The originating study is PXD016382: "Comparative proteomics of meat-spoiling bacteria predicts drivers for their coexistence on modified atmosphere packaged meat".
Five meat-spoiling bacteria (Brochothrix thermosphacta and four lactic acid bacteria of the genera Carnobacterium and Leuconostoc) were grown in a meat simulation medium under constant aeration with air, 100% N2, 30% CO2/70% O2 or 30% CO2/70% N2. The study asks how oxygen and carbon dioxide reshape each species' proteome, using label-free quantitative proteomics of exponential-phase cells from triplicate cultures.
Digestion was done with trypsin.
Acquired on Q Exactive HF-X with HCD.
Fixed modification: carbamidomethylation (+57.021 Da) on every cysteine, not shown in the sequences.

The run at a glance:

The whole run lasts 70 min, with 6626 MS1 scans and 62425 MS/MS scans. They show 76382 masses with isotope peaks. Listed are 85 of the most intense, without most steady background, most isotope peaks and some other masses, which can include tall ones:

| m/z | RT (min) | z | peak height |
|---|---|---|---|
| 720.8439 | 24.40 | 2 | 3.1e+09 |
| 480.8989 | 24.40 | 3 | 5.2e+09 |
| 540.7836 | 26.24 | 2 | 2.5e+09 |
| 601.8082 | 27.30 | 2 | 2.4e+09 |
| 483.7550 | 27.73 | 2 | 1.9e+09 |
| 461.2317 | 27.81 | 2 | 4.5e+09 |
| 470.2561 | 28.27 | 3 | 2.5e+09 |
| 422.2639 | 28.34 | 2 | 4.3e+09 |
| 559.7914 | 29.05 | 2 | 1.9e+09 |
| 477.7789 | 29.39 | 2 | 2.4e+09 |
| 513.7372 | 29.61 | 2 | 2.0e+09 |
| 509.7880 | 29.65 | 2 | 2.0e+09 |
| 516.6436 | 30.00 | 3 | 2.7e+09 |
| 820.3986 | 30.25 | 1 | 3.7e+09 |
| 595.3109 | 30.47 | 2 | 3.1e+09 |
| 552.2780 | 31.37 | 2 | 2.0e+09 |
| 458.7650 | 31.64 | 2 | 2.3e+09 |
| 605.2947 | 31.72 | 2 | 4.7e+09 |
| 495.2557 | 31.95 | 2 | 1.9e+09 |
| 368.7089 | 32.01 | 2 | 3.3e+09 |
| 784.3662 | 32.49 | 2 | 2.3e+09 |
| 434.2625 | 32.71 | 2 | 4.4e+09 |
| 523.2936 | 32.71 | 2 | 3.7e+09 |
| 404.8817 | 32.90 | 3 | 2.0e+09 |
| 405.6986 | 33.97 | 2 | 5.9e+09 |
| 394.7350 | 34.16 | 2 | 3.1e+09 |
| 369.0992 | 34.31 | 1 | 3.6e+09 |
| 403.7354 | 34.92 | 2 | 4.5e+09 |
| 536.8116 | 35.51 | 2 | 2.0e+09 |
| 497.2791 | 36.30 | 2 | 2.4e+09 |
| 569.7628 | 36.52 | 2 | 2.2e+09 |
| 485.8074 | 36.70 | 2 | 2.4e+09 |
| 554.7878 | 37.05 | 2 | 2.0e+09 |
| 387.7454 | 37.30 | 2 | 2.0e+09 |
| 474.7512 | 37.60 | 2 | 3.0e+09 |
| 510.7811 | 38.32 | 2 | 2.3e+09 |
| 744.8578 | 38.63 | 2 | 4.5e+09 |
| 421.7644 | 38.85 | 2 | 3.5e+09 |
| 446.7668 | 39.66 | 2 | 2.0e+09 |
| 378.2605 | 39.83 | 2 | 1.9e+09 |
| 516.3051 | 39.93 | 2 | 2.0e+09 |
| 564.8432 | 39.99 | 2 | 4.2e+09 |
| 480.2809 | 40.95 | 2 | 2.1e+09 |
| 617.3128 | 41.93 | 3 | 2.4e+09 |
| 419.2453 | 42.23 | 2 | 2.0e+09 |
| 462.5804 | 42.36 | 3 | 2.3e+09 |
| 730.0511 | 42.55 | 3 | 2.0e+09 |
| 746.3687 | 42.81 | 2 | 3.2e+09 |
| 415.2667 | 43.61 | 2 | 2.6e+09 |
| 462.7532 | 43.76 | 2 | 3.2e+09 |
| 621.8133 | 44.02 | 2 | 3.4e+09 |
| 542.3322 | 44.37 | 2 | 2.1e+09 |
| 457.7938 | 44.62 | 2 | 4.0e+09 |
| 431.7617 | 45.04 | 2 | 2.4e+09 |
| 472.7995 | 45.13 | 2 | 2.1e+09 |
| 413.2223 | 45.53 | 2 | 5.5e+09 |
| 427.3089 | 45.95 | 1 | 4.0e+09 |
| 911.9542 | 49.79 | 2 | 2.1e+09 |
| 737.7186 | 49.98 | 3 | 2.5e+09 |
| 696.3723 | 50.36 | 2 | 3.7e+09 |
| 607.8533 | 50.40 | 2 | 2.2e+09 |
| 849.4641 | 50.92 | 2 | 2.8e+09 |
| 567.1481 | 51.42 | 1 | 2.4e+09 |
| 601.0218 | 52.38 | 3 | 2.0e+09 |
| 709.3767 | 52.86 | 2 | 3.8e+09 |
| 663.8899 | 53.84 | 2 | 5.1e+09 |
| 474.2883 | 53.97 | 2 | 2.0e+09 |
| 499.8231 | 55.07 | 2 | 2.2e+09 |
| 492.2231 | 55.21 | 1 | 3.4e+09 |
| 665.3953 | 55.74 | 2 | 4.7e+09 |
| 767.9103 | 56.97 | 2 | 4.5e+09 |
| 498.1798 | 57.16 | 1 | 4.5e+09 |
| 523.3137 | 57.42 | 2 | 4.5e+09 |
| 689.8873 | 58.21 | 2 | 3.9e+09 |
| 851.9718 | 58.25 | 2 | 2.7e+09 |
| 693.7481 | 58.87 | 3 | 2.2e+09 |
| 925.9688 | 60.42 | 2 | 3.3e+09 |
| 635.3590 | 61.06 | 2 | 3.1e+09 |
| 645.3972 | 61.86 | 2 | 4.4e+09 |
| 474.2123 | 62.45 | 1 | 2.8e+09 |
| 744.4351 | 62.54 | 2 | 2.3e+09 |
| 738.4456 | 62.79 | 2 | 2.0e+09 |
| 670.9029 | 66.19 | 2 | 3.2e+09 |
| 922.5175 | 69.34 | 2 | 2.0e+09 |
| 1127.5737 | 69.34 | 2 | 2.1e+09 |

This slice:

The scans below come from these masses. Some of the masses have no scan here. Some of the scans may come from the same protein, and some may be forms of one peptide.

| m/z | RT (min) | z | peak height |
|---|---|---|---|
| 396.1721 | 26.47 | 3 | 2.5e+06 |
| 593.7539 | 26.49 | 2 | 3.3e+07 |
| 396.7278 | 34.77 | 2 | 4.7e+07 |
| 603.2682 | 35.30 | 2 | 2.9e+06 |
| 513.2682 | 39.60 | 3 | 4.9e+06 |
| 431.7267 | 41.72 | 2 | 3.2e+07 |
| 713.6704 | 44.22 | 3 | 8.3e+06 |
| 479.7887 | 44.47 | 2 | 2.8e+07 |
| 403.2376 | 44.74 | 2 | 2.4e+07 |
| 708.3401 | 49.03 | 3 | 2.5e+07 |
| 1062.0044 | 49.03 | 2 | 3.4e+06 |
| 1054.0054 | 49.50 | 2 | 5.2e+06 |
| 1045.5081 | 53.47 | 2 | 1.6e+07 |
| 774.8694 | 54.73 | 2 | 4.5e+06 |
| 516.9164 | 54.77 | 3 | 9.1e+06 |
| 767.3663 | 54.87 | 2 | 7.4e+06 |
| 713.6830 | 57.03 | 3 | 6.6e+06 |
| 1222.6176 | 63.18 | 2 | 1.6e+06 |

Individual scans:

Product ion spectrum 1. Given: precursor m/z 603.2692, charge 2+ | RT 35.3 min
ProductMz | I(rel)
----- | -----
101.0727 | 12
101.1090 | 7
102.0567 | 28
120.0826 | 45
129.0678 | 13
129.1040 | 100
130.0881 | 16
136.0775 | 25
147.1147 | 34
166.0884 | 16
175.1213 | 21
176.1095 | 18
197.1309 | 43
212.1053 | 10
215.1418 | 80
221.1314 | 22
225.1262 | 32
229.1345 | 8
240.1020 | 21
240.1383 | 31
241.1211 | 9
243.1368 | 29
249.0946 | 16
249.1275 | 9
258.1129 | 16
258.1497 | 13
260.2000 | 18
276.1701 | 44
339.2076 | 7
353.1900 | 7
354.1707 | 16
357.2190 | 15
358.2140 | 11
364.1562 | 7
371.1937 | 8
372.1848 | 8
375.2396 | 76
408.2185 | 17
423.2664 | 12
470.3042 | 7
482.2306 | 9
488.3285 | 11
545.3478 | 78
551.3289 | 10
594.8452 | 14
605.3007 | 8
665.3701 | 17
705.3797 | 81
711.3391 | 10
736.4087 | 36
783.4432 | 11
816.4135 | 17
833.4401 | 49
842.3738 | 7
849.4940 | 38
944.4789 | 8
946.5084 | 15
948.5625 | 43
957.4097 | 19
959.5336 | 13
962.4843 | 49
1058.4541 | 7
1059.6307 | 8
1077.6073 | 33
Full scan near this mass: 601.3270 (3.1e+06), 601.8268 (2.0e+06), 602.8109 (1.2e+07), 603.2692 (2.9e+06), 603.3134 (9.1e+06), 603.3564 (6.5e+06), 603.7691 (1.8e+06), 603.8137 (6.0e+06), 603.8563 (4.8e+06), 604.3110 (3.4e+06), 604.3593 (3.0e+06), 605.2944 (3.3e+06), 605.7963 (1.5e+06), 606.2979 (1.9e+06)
Suggested sequence: FTDMSQAYDK
Match confidence: 0.90
Protein: Purine nucleoside phosphorylase (RAK27_09320, A0AAW9K623)
Assigned peaks: Imm-Q = 101.0727, Imm-K = 101.1090, Imm-F = 120.0826, y1-H2O = 129.1040, y1-NH3 = 130.0881, Imm-Y = 136.0775, y1 = 147.1147, a2 = 221.1314, b2 = 249.1275, b3 = 364.1562, y6 = 711.3391, y7 = 842.3738, y8 = 957.4097, y9 = 1058.4541

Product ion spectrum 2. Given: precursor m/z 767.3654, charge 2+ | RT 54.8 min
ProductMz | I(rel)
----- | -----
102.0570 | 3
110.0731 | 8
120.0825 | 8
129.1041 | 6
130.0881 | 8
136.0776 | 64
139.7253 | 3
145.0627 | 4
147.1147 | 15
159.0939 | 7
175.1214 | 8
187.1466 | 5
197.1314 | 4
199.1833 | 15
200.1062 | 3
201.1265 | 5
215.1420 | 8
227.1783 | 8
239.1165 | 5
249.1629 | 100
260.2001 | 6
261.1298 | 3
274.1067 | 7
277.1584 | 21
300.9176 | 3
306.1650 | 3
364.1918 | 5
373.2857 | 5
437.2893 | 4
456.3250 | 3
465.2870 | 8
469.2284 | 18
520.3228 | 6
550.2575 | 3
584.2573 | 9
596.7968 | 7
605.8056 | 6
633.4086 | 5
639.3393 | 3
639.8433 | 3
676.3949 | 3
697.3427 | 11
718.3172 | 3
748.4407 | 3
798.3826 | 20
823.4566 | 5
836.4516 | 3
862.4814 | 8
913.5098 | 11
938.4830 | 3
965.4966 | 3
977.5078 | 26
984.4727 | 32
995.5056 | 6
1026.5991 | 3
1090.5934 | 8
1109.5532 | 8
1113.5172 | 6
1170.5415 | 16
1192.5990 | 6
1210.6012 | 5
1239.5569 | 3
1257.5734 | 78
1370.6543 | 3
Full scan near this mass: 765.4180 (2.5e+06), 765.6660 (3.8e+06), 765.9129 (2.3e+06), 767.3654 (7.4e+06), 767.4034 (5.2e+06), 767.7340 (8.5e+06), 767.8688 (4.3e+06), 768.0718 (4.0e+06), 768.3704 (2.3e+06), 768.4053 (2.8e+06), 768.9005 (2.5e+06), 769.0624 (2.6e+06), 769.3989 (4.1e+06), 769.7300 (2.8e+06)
Suggested sequence: YISGEWTLN[+0.9840]YMR
Match confidence: 0.99
Protein: HAD family hydrolase (RAK27_05710, A0AAW9K4G5)
Assigned peaks: Imm-E = 102.0570, Imm-Y = 136.0776, int. SG = 145.0627, Imm-W = 159.0939, y1 = 175.1214, int. TL-CO = 187.1466, int. TL-H2O = 197.1314, int. IS = 201.1265, int. TL = 215.1420, a2 = 249.1629, int. SGE = 274.1067, b2 = 277.1584, y2 = 306.1650, b3 = 364.1918, y3 = 469.2284, b5 = 550.2575, y4 = 584.2573, y5 = 697.3427, y7 = 984.4727, y8 = 1113.5172, y9 = 1170.5415, y10-H2O = 1239.5569, y10 = 1257.5734, y11 = 1370.6543

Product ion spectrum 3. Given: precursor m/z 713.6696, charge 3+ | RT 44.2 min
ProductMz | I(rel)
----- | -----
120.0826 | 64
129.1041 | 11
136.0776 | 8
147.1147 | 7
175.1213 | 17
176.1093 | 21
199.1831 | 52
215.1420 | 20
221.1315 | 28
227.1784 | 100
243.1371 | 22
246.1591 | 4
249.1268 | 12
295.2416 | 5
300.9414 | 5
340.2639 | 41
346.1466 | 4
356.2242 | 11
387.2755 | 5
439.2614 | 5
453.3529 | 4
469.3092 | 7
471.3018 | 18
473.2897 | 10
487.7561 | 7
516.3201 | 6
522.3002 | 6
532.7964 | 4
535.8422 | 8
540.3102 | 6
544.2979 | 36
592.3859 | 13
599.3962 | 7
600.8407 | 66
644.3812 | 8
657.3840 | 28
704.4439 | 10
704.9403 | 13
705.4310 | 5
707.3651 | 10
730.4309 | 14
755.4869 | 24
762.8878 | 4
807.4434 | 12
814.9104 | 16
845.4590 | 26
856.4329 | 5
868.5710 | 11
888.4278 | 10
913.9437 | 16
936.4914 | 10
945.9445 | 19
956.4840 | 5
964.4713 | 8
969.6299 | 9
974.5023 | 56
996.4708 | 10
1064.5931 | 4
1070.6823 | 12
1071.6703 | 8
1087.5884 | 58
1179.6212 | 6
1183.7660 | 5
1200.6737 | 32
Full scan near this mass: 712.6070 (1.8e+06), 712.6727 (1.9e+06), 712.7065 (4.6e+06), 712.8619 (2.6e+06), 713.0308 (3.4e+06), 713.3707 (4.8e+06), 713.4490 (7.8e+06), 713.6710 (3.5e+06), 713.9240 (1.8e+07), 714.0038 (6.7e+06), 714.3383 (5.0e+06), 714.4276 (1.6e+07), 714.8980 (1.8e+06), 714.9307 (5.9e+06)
Suggested sequence: FTDM[+15.9949]SQAYDKEYQEIVR
Match confidence: 0.99
Protein: Purine nucleoside phosphorylase (RAK27_09320, A0AAW9K623)
Assigned peaks: Imm-F = 120.0826, Imm-Y = 136.0776, y1 = 175.1213, a2 = 221.1315, b2 = 249.1268, b3-H2O = 346.1466, y3 = 387.2755, y4 = 516.3201, y8(2+) = 532.7964, y5 = 644.3812, y11(2+) = 707.3651, y12-NH3(2+) = 762.8878, y6 = 807.4434, y13(2+) = 814.9104, y14-CH4SO(2+) = 856.4329, y14(2+) = 888.4278, y15-CH4SO(2+) = 913.9437, y7 = 936.4914, y15(2+) = 945.9445, y16-CH4SO(2+) = 964.4713, y16(2+) = 996.4708, y8 = 1064.5931, y9 = 1179.6212
Likely co-fragmented peptide: ILIIEDEKNLAR (2+), giving b2 = 227.1784, y2 = 246.1591, b3 = 340.2639, b4 = 453.3529, y4 = 473.2897, y6 = 730.4309, y7 = 845.4590, y8 = 974.5023, y9 = 1087.5884, y10 = 1200.6737

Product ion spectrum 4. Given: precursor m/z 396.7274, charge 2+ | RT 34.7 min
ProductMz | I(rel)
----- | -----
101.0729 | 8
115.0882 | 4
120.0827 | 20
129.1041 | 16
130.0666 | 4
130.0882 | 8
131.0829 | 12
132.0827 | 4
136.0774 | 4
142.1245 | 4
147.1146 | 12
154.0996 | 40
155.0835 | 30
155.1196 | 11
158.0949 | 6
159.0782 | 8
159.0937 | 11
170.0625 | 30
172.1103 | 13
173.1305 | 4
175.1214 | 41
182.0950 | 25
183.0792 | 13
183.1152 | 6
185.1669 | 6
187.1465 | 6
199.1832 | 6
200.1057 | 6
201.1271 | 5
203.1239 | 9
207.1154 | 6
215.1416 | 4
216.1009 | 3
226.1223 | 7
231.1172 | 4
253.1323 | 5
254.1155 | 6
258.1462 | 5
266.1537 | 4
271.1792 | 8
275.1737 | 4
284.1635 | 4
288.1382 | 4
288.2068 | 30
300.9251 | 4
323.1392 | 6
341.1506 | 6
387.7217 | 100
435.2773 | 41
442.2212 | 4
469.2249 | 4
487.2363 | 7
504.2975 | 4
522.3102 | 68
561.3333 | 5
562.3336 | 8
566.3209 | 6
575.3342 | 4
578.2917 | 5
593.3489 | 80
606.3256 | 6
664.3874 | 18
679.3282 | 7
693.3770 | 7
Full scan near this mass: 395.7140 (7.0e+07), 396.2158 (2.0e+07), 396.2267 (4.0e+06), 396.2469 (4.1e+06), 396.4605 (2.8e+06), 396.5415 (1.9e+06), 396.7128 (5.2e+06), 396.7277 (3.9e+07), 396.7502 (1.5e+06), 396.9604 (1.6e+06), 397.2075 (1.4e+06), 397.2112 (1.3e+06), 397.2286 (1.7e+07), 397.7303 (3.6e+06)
Suggested sequence: QAASFIR
Match confidence: 0.99
Protein: Purine nucleoside phosphorylase (RAK27_09320, A0AAW9K623)
Assigned peaks: a1 = 101.0729, Imm-F = 120.0827, int. AS-CO = 131.0829, y1-NH3 = 158.0949, int. AS = 159.0782, a2 = 172.1103, y1 = 175.1214, b2-H2O = 182.0950, b2-NH3 = 183.0792, b2 = 200.1057, b3-H2O = 253.1323, b3-NH3 = 254.1155, y2-NH3 = 271.1792, y2 = 288.2068, b4-NH3 = 341.1506, precursor-H2O(2+) = 387.7217, y3 = 435.2773, b5-H2O = 487.2363, y4-H2O = 504.2975, y4 = 522.3102, y5-H2O = 575.3342, y5 = 593.3489, y6 = 664.3874

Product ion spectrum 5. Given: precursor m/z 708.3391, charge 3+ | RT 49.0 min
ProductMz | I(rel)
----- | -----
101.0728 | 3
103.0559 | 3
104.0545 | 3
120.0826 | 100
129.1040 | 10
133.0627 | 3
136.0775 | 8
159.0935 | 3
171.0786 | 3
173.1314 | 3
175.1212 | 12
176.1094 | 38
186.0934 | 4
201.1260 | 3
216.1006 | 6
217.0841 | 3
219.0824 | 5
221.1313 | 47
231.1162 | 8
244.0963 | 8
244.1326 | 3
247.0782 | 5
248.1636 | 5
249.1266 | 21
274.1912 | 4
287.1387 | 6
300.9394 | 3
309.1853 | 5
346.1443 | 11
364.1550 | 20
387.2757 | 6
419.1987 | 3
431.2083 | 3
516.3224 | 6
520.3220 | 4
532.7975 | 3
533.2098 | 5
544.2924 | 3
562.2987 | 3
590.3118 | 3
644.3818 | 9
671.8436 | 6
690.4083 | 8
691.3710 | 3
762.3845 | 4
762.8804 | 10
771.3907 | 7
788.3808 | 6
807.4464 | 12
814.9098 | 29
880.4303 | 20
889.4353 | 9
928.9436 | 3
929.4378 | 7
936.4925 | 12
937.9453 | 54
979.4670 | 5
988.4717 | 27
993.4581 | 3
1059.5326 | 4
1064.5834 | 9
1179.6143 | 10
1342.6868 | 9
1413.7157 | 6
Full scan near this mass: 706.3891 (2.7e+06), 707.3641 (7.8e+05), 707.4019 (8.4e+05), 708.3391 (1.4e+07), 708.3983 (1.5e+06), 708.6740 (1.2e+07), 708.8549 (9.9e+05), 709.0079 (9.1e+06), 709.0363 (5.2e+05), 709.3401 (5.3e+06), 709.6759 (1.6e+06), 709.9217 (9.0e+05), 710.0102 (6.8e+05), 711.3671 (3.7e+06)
Against scan 3, this peptide measures about 15.99 Da lighter. Shared peaks include scan 3's y4, y5, y6, y7, y8, y8(2+), y9 and y13(2+). Moved by the same mass, divided by the ion's charge: scan 3's y14(2+) to 880.4303, y15(2+) to 937.9453, y16(2+) to 988.4717.
Suggested sequence: FTDMSQAYDKEYQEIVR
Match confidence: 0.99
Protein: Purine nucleoside phosphorylase (RAK27_09320, A0AAW9K623)
Assigned peaks: Imm-Q = 101.0728, Imm-M = 104.0545, Imm-F = 120.0826, Imm-Y = 136.0775, y1 = 175.1212, int. SQ = 216.1006, int. TD = 217.0841, int. MS = 219.0824, a2 = 221.1313, b2-H2O = 231.1162, int. DK = 244.1326, int. DM = 247.0782, b2 = 249.1266, y2 = 274.1912, int. SQA = 287.1387, b3-H2O = 346.1443, b3 = 364.1550, y3 = 387.2757, y4 = 516.3224, y8(2+) = 532.7975, y9(2+) = 590.3118, y5 = 644.3818, y10(2+) = 671.8436, y12-H2O(2+) = 762.3845, y12-NH3(2+) = 762.8804, y12(2+) = 771.3907, y6 = 807.4464, y13(2+) = 814.9098, y14(2+) = 880.4303, y15-H2O(2+) = 928.9436, y15-NH3(2+) = 929.4378, y7 = 936.4925, y15(2+) = 937.9453, y16-H2O(2+) = 979.4670, y16(2+) = 988.4717, y8 = 1064.5834, y9 = 1179.6143, y10 = 1342.6868, y11 = 1413.7157

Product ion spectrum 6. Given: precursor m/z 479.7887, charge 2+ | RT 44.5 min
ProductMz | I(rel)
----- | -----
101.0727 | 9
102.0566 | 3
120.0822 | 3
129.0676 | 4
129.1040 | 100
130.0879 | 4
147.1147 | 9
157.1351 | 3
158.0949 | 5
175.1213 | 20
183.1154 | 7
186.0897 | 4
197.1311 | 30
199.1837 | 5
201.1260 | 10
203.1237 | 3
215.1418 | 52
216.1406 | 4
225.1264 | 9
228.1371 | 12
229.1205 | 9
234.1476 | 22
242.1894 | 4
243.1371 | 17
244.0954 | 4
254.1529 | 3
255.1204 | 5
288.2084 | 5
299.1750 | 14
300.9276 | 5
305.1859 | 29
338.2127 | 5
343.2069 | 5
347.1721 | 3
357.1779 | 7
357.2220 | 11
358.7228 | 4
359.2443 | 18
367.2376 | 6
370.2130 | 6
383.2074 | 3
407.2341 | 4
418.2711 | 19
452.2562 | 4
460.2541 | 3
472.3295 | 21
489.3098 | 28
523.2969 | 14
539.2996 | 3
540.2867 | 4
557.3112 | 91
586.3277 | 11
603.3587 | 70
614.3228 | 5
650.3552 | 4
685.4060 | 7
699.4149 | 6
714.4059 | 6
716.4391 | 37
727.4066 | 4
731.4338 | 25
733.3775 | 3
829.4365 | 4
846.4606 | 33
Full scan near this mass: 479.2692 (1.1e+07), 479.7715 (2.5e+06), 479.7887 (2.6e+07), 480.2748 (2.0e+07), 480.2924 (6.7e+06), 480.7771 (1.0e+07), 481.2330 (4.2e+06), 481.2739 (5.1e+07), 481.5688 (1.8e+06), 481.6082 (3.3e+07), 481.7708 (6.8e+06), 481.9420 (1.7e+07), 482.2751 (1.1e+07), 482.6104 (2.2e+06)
Suggested sequence: ELLNALASK
Match confidence: 0.99
Protein: HAD family hydrolase (RAK27_05710, A0AAW9K4G5)
Assigned peaks: a1 = 102.0566, y1-H2O = 129.1040, y1-NH3 = 130.0879, y1 = 147.1147, y4-NH3(2+) = 201.1260, a2 = 215.1418, b2-H2O = 225.1264, y2 = 234.1476, b2 = 243.1371, int. LNA = 299.1750, y3 = 305.1859, b3-H2O = 338.2127, y7(2+) = 358.7228, int. NALA = 370.2130, y4 = 418.2711, b4-H2O = 452.2562, y5 = 489.3098, b5-H2O = 523.2969, y6-NH3 = 586.3277, y6 = 603.3587, y7-NH3 = 699.4149, y7 = 716.4391
Likely co-fragmented peptide: IDQMIALR (2+), giving y1 = 175.1213, b2 = 229.1205, y2 = 288.2084, y3 = 359.2443, y4 = 472.3295, y6 = 731.4338, y7 = 846.4606

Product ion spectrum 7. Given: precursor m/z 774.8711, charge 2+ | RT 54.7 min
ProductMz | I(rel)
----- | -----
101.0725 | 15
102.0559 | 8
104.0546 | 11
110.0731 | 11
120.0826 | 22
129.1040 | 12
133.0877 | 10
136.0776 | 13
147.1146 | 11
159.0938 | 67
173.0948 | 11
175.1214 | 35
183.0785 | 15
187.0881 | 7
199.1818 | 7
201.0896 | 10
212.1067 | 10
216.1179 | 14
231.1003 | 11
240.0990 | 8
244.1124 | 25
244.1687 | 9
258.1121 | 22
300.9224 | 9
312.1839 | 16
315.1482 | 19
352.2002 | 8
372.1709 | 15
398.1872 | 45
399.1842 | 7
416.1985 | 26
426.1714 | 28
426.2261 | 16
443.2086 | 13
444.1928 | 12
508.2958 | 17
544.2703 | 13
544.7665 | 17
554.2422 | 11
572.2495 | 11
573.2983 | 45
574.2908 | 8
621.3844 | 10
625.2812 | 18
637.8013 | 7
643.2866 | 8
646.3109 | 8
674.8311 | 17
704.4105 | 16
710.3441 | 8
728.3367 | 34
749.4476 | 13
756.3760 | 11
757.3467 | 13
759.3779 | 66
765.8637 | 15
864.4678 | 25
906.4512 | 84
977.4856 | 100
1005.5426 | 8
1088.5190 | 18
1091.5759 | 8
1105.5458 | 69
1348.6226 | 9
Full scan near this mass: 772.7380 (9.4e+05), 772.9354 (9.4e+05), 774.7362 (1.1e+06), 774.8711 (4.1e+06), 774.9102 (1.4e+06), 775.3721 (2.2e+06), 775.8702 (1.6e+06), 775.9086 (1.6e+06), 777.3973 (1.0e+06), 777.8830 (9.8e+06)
Suggested sequence: EAGWQAFWFNHR
Match confidence: 0.99
Protein: HAD family hydrolase (RAK27_05710, A0AAW9K4G5)
Assigned peaks: Imm-Q = 101.0725, a1 = 102.0559, Imm-H = 110.0731, Imm-F = 120.0826, Imm-W = 159.0938, a2 = 173.0948, y1 = 175.1214, b2-H2O = 183.0785, b2 = 201.0896, int. GW-CO = 216.1179, b3-H2O = 240.0990, int. GW = 244.1124, b3 = 258.1121, y2 = 312.1839, int. WQ = 315.1482, int. GWQ = 372.1709, int. FNH = 399.1842, a4 = 416.1985, y3 = 426.2261, int. AGWQ = 443.2086, b4 = 444.1928, y8-NH3(2+) = 544.7665, b5-H2O = 554.2422, b5 = 572.2495, y4 = 573.2983, b6-H2O = 625.2812, y9-NH3(2+) = 637.8013, b6 = 643.2866, y9(2+) = 646.3109, y10(2+) = 674.8311, y11(2+) = 710.3441, y5 = 759.3779, precursor-H2O(2+) = 765.8637, y6 = 906.4512, y7 = 977.4856, y8-NH3 = 1088.5190, y8 = 1105.5458, y10 = 1348.6226

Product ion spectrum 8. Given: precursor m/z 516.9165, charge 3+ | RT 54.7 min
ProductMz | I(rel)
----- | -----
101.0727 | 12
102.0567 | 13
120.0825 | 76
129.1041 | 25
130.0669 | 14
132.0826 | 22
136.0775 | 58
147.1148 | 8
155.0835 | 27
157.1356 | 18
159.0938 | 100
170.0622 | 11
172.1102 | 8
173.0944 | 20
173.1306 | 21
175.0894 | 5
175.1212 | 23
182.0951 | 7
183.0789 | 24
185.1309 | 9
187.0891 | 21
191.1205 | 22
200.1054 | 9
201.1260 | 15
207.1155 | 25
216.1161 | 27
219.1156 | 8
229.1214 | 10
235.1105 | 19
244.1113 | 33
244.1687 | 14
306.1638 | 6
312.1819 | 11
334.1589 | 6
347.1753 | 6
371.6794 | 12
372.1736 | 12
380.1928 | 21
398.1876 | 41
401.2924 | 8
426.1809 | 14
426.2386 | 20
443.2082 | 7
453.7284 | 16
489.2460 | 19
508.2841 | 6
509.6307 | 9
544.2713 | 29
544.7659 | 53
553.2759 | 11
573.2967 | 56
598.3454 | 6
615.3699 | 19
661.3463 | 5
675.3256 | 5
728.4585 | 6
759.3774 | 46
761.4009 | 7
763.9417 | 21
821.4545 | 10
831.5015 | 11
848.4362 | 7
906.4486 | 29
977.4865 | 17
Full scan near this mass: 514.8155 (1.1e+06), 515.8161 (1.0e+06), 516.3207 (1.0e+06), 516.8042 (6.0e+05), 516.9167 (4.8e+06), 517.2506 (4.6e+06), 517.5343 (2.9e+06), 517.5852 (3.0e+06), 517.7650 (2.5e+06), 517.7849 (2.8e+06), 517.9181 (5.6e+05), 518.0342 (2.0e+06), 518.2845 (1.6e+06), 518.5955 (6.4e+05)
Same neutral mass as scan 7, at another charge and at about the same time. Shared peaks include scan 7's y1, y2, y4, y5, y6 and y7.
Suggested sequence: EAGWQAFWFNHR
Match confidence: 0.99
Protein: HAD family hydrolase (RAK27_05710, A0AAW9K4G5)
Assigned peaks: Imm-Q = 101.0727, a1 = 102.0567, Imm-F = 120.0825, Imm-W = 159.0938, int. QA-CO = 172.1102, a2 = 173.0944, y1 = 175.1212, b2-H2O = 183.0789, int. AF-CO = 191.1205, int. QA = 200.1054, int. GW-CO = 216.1161, int. AF = 219.1156, int. GW = 244.1113, int. FW-CO = 306.1638, y2 = 312.1819, int. FW = 334.1589, int. QAF = 347.1753, y5-NH3(2+) = 371.6794, int. GWQ = 372.1736, y5(2+) = 380.1928, b4-H2O = 426.1809, int. AGWQ = 443.2082, y6(2+) = 453.7284, y7(2+) = 489.2460, y8-NH3(2+) = 544.7659, y8(2+) = 553.2759, y4 = 573.2967, y5 = 759.3774, y6 = 906.4486, y7 = 977.4865

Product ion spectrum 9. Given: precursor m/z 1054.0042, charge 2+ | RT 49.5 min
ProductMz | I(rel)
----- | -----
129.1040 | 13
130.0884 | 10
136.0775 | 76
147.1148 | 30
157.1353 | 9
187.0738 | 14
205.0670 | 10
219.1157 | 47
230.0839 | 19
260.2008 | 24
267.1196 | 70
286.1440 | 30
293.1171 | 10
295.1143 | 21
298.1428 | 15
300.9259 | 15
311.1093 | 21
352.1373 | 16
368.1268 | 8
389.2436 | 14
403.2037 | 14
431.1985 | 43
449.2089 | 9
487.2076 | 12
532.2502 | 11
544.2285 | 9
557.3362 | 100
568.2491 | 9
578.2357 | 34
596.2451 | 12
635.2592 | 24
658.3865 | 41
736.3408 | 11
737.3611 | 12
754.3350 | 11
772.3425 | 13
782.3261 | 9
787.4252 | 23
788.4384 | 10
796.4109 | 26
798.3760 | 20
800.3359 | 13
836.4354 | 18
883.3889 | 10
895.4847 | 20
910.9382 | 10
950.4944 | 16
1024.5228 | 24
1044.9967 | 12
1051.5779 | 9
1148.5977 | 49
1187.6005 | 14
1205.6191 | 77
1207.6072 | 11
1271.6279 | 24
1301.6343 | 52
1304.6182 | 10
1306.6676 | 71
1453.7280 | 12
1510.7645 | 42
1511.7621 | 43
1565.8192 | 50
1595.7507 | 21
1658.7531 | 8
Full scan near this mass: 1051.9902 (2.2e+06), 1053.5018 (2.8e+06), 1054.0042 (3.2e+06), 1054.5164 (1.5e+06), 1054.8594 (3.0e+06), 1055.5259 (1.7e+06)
Suggested sequence: EGVYM[+15.9949]GFTGPTYETPAEIK with an M+1 precursor
Match confidence: 0.99
Protein: Purine nucleoside phosphorylase (RAK27_09320, A0AAW9K623)
Assigned peaks: y1-H2O = 129.1040, y1-NH3 = 130.0884, Imm-Y = 136.0775, y1 = 147.1148, b2 = 187.0738, int. M[+15.9949]G = 205.0670, y2 = 260.2008, b3 = 286.1440, int. YE = 293.1171, int. PAE = 298.1428, int. YM[+15.9949] = 311.1093, int. M[+15.9949]GF = 352.1373, y3 = 389.2436, int. FTGP = 403.2037, b4-H2O = 431.1985, b4 = 449.2089, b5-CH4SO = 532.2502, y5 = 557.3362, a5 = 568.2491, b5-H2O = 578.2357, b5 = 596.2451, b6-H2O = 635.2592, y6 = 658.3865, b7-CH4SO = 736.3408, a7 = 772.3425, b7-H2O = 782.3261, y7 = 787.4252, b7 = 800.3359, y16(2+) = 910.9382, y8 = 950.4944, precursor-NH3(2+) = 1044.9967, y10 = 1148.5977, y11-H2O = 1187.6005, y11 = 1205.6191, y12 = 1306.6676, y13 = 1453.7280, y14 = 1510.7645, y14+i = 1511.7621

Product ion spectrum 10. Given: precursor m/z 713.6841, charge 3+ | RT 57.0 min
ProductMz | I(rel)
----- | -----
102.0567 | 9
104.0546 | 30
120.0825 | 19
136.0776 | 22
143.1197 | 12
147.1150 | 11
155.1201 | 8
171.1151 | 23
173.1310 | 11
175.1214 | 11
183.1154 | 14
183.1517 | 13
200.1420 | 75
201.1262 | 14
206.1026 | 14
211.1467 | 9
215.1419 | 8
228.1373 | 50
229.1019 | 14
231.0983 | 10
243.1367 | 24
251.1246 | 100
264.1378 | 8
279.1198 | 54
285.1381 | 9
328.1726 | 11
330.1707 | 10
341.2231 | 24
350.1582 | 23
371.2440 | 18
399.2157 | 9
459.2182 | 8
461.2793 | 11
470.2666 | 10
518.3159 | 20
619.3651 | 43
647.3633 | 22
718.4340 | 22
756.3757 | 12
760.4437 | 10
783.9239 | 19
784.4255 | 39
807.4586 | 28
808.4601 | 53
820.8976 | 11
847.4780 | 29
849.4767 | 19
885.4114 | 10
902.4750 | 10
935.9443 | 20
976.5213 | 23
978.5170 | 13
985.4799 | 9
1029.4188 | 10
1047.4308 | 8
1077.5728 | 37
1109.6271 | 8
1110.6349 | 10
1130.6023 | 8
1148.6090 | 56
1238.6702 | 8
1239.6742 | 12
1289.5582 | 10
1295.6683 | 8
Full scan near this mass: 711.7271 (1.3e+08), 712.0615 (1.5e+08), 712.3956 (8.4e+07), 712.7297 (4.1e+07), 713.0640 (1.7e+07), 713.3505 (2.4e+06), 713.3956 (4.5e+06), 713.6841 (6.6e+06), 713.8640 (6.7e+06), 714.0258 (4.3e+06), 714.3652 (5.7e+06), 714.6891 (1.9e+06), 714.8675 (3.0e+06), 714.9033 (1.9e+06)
Suggested sequence: FHYYEGYSLEMVTFPVR with an M+1 precursor
Match confidence: 0.99
Protein: Purine nucleoside phosphorylase (RAK27_09320, A0AAW9K623)
Assigned peaks: Imm-E = 102.0567, Imm-M = 104.0546, Imm-F = 120.0825, Imm-Y = 136.0776, y1 = 175.1214, b2 = 285.1381, y3 = 371.2440, y4 = 518.3159, y5 = 619.3651, y6 = 718.4340, y7 = 849.4767, y8 = 978.5170, b8-H2O = 1029.4188, b8 = 1047.4308, b10 = 1289.5582

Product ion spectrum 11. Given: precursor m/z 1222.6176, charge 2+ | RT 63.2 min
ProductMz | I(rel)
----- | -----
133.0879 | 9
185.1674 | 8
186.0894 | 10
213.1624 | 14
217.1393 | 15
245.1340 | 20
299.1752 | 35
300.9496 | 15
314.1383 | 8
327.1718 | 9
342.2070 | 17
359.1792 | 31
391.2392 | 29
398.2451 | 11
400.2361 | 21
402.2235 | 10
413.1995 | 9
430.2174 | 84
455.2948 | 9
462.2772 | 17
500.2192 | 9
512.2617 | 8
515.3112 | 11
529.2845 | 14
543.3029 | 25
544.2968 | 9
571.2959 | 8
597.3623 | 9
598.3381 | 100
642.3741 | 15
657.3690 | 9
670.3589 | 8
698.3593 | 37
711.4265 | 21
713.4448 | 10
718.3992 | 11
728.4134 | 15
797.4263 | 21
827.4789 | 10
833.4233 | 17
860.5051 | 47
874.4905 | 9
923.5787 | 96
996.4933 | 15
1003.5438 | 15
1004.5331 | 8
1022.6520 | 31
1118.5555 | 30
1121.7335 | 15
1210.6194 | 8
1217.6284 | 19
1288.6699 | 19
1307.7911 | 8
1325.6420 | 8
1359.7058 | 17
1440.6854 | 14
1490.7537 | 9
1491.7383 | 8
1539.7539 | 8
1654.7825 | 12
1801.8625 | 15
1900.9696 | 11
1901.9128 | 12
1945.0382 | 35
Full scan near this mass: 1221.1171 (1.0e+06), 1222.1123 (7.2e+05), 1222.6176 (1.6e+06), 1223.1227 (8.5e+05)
Suggested sequence: MINAIVFDVDDTLYDQQAPFK with an M+1 precursor
Match confidence: 0.99
Protein: HAD family hydrolase (RAK27_05710, A0AAW9K4G5)
Assigned peaks: a2 = 217.1393, b2 = 245.1340, int. INA = 299.1752, b3 = 359.1792, y3 = 391.2392, int. NAIV = 398.2451, a4 = 402.2235, b4 = 430.2174, y4 = 462.2772, a5 = 515.3112, b5 = 543.3029, b6 = 642.3741, y6 = 718.3992, y7 = 833.4233, y8 = 996.4933, b9 = 1003.5438, y10 = 1210.6194, y11 = 1325.6420, y12 = 1440.6854, y13 = 1539.7539, y14 = 1654.7825, y15 = 1801.8625

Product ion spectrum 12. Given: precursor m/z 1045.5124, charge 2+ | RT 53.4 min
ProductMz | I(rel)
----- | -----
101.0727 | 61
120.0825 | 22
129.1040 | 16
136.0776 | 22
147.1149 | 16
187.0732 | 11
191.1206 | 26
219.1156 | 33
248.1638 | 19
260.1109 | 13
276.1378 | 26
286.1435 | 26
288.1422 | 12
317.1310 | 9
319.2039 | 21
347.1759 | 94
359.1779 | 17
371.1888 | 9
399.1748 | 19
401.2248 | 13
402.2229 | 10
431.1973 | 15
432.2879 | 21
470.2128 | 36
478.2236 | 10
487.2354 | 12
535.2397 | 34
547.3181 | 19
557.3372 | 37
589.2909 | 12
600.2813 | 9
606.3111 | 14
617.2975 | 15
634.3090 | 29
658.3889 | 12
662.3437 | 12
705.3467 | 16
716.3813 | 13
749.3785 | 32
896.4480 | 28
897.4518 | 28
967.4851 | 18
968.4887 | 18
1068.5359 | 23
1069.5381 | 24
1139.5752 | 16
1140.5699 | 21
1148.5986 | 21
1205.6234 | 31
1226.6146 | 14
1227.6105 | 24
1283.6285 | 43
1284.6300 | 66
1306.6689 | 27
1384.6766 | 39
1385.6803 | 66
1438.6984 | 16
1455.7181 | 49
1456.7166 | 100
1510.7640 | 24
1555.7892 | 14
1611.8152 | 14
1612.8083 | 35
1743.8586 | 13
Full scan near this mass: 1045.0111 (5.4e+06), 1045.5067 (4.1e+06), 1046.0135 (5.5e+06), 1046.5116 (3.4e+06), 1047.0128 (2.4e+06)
Suggested sequence: EGVYMGFTGPTYETPAEIK
Match confidence: 0.99
Protein: Purine nucleoside phosphorylase (RAK27_09320, A0AAW9K623)
Assigned peaks: Imm-F = 120.0825, y1-H2O = 129.1040, Imm-Y = 136.0776, y1 = 147.1149, b2 = 187.0732, b3 = 286.1435, b4-H2O = 431.1973, y5 = 557.3372, y6 = 658.3889, y10 = 1148.5986, y11 = 1205.6234, y12 = 1306.6689, y14 = 1510.7640
Likely co-fragmented peptide: AFQMGVATGSATAFSDDLATK (2+), giving b2 = 219.1156, y2 = 248.1638, y3 = 319.2039, b3 = 347.1759, y4 = 432.2879, b5 = 535.2397, y5 = 547.3181, b6 = 634.3090, y6 = 662.3437, b7 = 705.3467, y7 = 749.3785, y8 = 896.4480, y9 = 967.4851, y10 = 1068.5359, y11 = 1139.5752, y12 = 1226.6146, y13 = 1283.6285, y14 = 1384.6766, y15 = 1455.7181, y17 = 1611.8152

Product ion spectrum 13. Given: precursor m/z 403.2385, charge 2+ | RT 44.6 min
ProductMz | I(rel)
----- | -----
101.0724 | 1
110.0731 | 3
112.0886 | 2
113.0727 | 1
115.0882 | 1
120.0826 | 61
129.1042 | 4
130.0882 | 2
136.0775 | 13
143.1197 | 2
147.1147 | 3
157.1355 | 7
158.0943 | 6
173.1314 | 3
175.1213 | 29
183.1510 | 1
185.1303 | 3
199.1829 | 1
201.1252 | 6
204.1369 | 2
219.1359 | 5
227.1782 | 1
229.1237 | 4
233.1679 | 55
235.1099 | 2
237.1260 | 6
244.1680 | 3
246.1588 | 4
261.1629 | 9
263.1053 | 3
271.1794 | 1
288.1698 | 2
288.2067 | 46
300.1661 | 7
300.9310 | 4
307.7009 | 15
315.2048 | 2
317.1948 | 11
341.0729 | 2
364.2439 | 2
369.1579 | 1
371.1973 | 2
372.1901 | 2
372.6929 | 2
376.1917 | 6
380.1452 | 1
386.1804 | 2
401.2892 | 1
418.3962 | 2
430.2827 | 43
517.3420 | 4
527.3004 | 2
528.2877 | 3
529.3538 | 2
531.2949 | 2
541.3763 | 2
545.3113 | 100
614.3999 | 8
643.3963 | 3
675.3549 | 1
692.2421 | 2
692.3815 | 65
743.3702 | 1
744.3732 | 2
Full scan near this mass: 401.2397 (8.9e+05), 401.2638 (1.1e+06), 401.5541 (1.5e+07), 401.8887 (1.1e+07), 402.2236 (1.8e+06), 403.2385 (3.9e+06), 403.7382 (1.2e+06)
Suggested sequence: IFDLAAR
Match confidence: 0.99
Protein: HAD family hydrolase (RAK27_05710, A0AAW9K4G5)
Assigned peaks: Imm-R-NH3 = 112.0886, Imm-F = 120.0826, int. LA-CO = 157.1355, y1-NH3 = 158.0943, y1 = 175.1213, int. LA = 185.1303, a2 = 233.1679, int. FD-CO = 235.1099, y2 = 246.1588, b2 = 261.1629, int. FD = 263.1053, y3 = 317.1948, int. DLAA = 371.1973, b3 = 376.1917, y4 = 430.2827, y5-H2O = 527.3004, y5-NH3 = 528.2877, y5 = 545.3113, y6-NH3 = 675.3549, y6 = 692.3815

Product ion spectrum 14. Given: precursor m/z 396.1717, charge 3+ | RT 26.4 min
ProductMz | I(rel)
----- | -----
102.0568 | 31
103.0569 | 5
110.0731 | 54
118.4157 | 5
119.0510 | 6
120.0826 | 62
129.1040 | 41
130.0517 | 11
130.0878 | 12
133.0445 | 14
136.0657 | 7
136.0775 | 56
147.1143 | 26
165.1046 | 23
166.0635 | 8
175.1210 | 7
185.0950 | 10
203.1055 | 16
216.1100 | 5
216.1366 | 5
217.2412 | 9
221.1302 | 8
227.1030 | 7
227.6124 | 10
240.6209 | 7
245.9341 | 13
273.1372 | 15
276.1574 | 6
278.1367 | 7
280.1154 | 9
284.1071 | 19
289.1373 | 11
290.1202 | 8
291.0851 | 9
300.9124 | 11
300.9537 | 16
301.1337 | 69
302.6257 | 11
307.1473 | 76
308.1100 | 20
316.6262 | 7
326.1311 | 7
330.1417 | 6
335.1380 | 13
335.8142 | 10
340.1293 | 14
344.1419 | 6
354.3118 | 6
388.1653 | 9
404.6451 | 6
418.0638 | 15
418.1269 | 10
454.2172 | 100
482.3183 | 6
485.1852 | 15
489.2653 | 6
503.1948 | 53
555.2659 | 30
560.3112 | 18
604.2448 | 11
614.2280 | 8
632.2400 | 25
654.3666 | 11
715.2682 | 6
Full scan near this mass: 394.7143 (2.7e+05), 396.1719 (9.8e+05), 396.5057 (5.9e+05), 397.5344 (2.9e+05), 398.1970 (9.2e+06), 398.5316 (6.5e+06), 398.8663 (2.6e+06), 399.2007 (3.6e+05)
Suggested sequence: YHSDETFCK
Match confidence: 0.99
Protein: HAD family hydrolase (RAK27_05710, A0AAW9K4G5)
Assigned peaks: Imm-E = 102.0568, Imm-H = 110.0731, Imm-F = 120.0826, y1-H2O = 129.1040, y1-NH3 = 130.0878, Imm-C(cam) = 133.0445, Imm-Y = 136.0775, y1 = 147.1143, y3(2+) = 227.6124, a2 = 273.1372, y4(2+) = 278.1367, int. FC-CO = 280.1154, y2-H2O = 289.1373, y2-NH3 = 290.1202, b2 = 301.1337, y2 = 307.1473, int. FC = 308.1100, b5(2+) = 316.6262, int. HSD = 340.1293, b3 = 388.1653, y3 = 454.2172, b4-H2O = 485.1852, b4 = 503.1948, y4 = 555.2659, a5 = 604.2448, b5-H2O = 614.2280, b5 = 632.2400

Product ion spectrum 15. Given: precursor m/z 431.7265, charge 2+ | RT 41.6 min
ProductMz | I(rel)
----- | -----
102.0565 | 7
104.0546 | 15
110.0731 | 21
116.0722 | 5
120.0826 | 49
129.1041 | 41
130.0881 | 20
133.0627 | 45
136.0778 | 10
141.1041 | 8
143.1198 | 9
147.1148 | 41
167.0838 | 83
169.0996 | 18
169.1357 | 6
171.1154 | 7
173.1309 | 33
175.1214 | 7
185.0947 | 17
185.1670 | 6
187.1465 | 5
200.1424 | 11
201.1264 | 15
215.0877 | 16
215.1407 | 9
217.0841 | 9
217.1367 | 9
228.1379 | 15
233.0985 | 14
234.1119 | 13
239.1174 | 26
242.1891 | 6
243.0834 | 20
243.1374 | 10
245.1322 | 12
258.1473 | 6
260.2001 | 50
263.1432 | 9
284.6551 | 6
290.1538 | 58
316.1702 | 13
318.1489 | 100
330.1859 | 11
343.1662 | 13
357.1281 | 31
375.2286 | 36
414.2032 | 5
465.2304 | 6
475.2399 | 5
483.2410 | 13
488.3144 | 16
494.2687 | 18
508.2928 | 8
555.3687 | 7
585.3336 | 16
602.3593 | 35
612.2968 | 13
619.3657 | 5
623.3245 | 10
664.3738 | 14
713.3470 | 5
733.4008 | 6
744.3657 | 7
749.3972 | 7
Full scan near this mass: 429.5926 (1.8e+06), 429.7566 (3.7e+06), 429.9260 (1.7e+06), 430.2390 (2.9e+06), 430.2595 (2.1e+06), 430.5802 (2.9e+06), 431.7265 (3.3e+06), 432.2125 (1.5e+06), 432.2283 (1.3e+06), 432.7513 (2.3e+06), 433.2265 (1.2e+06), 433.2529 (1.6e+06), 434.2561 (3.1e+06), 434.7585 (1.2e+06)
Suggested sequence: EMNLDLK
Match confidence: 0.99
Protein: Purine nucleoside phosphorylase (RAK27_09320, A0AAW9K623)
Assigned peaks: a1 = 102.0565, Imm-M = 104.0546, y1-H2O = 129.1041, y1-NH3 = 130.0881, y1 = 147.1148, a2 = 233.0985, y2-H2O = 242.1891, b2-H2O = 243.0834, y2 = 260.2001, int. NLD = 343.1662, b3-H2O = 357.1281, y3 = 375.2286, y4 = 488.3144, y5-NH3 = 585.3336, y5 = 602.3593, y6 = 733.4008

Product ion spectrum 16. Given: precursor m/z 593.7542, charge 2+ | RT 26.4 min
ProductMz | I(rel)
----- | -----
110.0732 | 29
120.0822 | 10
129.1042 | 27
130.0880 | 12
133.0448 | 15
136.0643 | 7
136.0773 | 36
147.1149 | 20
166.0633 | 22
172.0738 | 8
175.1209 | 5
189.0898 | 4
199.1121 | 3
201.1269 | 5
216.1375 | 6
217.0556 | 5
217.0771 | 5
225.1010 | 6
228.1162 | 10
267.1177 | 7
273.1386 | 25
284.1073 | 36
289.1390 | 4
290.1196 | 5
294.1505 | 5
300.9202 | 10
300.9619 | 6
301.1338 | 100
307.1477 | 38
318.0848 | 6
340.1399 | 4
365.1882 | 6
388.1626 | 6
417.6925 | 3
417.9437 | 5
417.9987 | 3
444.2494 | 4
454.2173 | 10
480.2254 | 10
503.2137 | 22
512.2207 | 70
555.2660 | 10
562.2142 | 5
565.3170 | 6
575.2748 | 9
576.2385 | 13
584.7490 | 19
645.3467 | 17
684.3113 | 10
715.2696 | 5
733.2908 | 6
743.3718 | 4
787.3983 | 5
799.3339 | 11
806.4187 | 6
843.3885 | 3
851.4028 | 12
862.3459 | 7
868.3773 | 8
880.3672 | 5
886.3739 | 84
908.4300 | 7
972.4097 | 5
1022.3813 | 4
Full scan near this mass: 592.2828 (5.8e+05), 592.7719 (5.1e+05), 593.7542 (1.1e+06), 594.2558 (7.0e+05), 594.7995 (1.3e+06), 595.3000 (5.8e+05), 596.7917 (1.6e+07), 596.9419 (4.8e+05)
The same neutral mass as scan 14, in a different charge state and at about the same time. The peaks in common include scan 14's b2, b3, y1, y2, y3 and y4.
Suggested sequence: YHSDETFCK
Match confidence: 0.99
Protein: HAD family hydrolase (RAK27_05710, A0AAW9K4G5)
Assigned peaks: Imm-H = 110.0732, Imm-F = 120.0822, y1-H2O = 129.1042, y1-NH3 = 130.0880, Imm-C(cam) = 133.0448, Imm-Y = 136.0773, y1 = 147.1149, int. HS = 225.1010, a2 = 273.1386, y2-H2O = 289.1390, y2-NH3 = 290.1196, b2 = 301.1338, y2 = 307.1477, b3 = 388.1626, y3 = 454.2173, y8-H2O(2+) = 503.2137, y8(2+) = 512.2207, y4 = 555.2660, precursor-H2O(2+) = 584.7490, y5 = 684.3113, b6 = 733.2908, y6 = 799.3339, b7-H2O = 862.3459, b7 = 880.3672, y7 = 886.3739, b8-H2O = 1022.3813

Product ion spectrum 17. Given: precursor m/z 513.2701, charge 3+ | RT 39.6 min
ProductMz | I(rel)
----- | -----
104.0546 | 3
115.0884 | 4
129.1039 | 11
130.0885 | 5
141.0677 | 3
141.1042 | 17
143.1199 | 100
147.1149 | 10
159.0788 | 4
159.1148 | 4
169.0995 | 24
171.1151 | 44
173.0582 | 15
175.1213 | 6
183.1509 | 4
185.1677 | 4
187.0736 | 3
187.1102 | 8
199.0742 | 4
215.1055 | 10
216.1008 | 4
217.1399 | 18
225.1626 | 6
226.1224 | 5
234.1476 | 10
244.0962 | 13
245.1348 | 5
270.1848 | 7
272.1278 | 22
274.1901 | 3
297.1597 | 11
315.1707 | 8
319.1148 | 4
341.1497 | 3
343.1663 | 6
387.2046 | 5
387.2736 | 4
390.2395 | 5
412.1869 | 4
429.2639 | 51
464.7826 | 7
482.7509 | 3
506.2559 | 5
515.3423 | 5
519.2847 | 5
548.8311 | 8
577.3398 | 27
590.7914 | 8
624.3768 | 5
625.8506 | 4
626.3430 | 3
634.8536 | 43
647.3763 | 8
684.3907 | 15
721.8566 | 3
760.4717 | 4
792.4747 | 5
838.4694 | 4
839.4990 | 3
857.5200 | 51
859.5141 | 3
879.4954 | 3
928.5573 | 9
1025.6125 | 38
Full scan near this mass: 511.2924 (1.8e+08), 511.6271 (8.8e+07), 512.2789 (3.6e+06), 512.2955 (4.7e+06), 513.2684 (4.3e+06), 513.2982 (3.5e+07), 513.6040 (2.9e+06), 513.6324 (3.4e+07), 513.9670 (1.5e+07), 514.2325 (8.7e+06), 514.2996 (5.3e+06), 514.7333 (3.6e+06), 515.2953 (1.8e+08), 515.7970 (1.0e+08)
Suggested sequence: MIISESSGFAKPDR
Match confidence: 0.60
Protein: HAD family hydrolase (RAK27_05710, A0AAW9K4G5), if the peptide is right
Assigned peaks: Imm-M = 104.0546, y1 = 175.1213, a2 = 217.1399, b2 = 245.1348, y3 = 387.2046, y9(2+) = 482.7509, y11(2+) = 590.7914
Likely co-fragmented peptide: GLVDGAPAPIKEGVSK (3+), giving y1 = 147.1149, b2 = 171.1151, y2 = 234.1476, b3 = 270.1848, y4 = 390.2395, y5 = 519.2847, y6 = 647.3763, y7 = 760.4717, y8 = 857.5200, y9 = 928.5573, y10 = 1025.6125

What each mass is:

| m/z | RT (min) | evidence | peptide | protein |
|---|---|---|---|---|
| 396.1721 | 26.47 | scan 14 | YHSDETFCK | HAD family hydrolase (A0AAW9K4G5) |
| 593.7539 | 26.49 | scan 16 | YHSDETFCK | HAD family hydrolase (A0AAW9K4G5) |
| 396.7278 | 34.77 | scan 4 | QAASFIR | Purine nucleoside phosphorylase (A0AAW9K623) |
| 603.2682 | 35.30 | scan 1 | FTDMSQAYDK | Purine nucleoside phosphorylase (A0AAW9K623) |
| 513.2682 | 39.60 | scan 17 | MIISESSGFAKPDR (uncertain) | HAD family hydrolase (A0AAW9K4G5), if the peptide is right |
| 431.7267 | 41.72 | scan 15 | EMNLDLK | Purine nucleoside phosphorylase (A0AAW9K623) |
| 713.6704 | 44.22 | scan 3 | FTDM[+15.9949]SQAYDKEYQEIVR | Purine nucleoside phosphorylase (A0AAW9K623) |
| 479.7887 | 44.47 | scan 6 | ELLNALASK | HAD family hydrolase (A0AAW9K4G5) |
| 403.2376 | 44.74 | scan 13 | IFDLAAR | HAD family hydrolase (A0AAW9K4G5) |
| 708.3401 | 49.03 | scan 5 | FTDMSQAYDKEYQEIVR | Purine nucleoside phosphorylase (A0AAW9K623) |
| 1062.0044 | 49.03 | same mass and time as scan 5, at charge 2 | FTDMSQAYDKEYQEIVR | Purine nucleoside phosphorylase (A0AAW9K623) |
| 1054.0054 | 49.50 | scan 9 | EGVYM[+15.9949]GFTGPTYETPAEIK with an M+1 precursor | Purine nucleoside phosphorylase (A0AAW9K623) |
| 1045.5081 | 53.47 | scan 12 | EGVYMGFTGPTYETPAEIK | Purine nucleoside phosphorylase (A0AAW9K623) |
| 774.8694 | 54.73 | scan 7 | EAGWQAFWFNHR | HAD family hydrolase (A0AAW9K4G5) |
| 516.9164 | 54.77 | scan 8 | EAGWQAFWFNHR | HAD family hydrolase (A0AAW9K4G5) |
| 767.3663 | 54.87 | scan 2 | YISGEWTLN[+0.9840]YMR | HAD family hydrolase (A0AAW9K4G5) |
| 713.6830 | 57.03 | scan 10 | FHYYEGYSLEMVTFPVR with an M+1 precursor | Purine nucleoside phosphorylase (A0AAW9K623) |
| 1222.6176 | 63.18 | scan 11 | MINAIVFDVDDTLYDQQAPFK with an M+1 precursor | HAD family hydrolase (A0AAW9K4G5) |

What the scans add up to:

- Scans 1, 3, 4, 5, 9, 10, 12 and 15: 6 peptides of Purine nucleoside phosphorylase (RAK27_09320, A0AAW9K623). These scans cover residues 10-16, 83-99, 154-170 and 175-200 of its 272 residues.
- Scans 2, 6, 7, 8, 11, 13, 14 and 16: 6 peptides of HAD family hydrolase (RAK27_05710, A0AAW9K4G5). These scans cover residues 1-21, 46-66, 108-116, 165-171 and 196-207 of its 237 residues. Scan 17 may belong here too.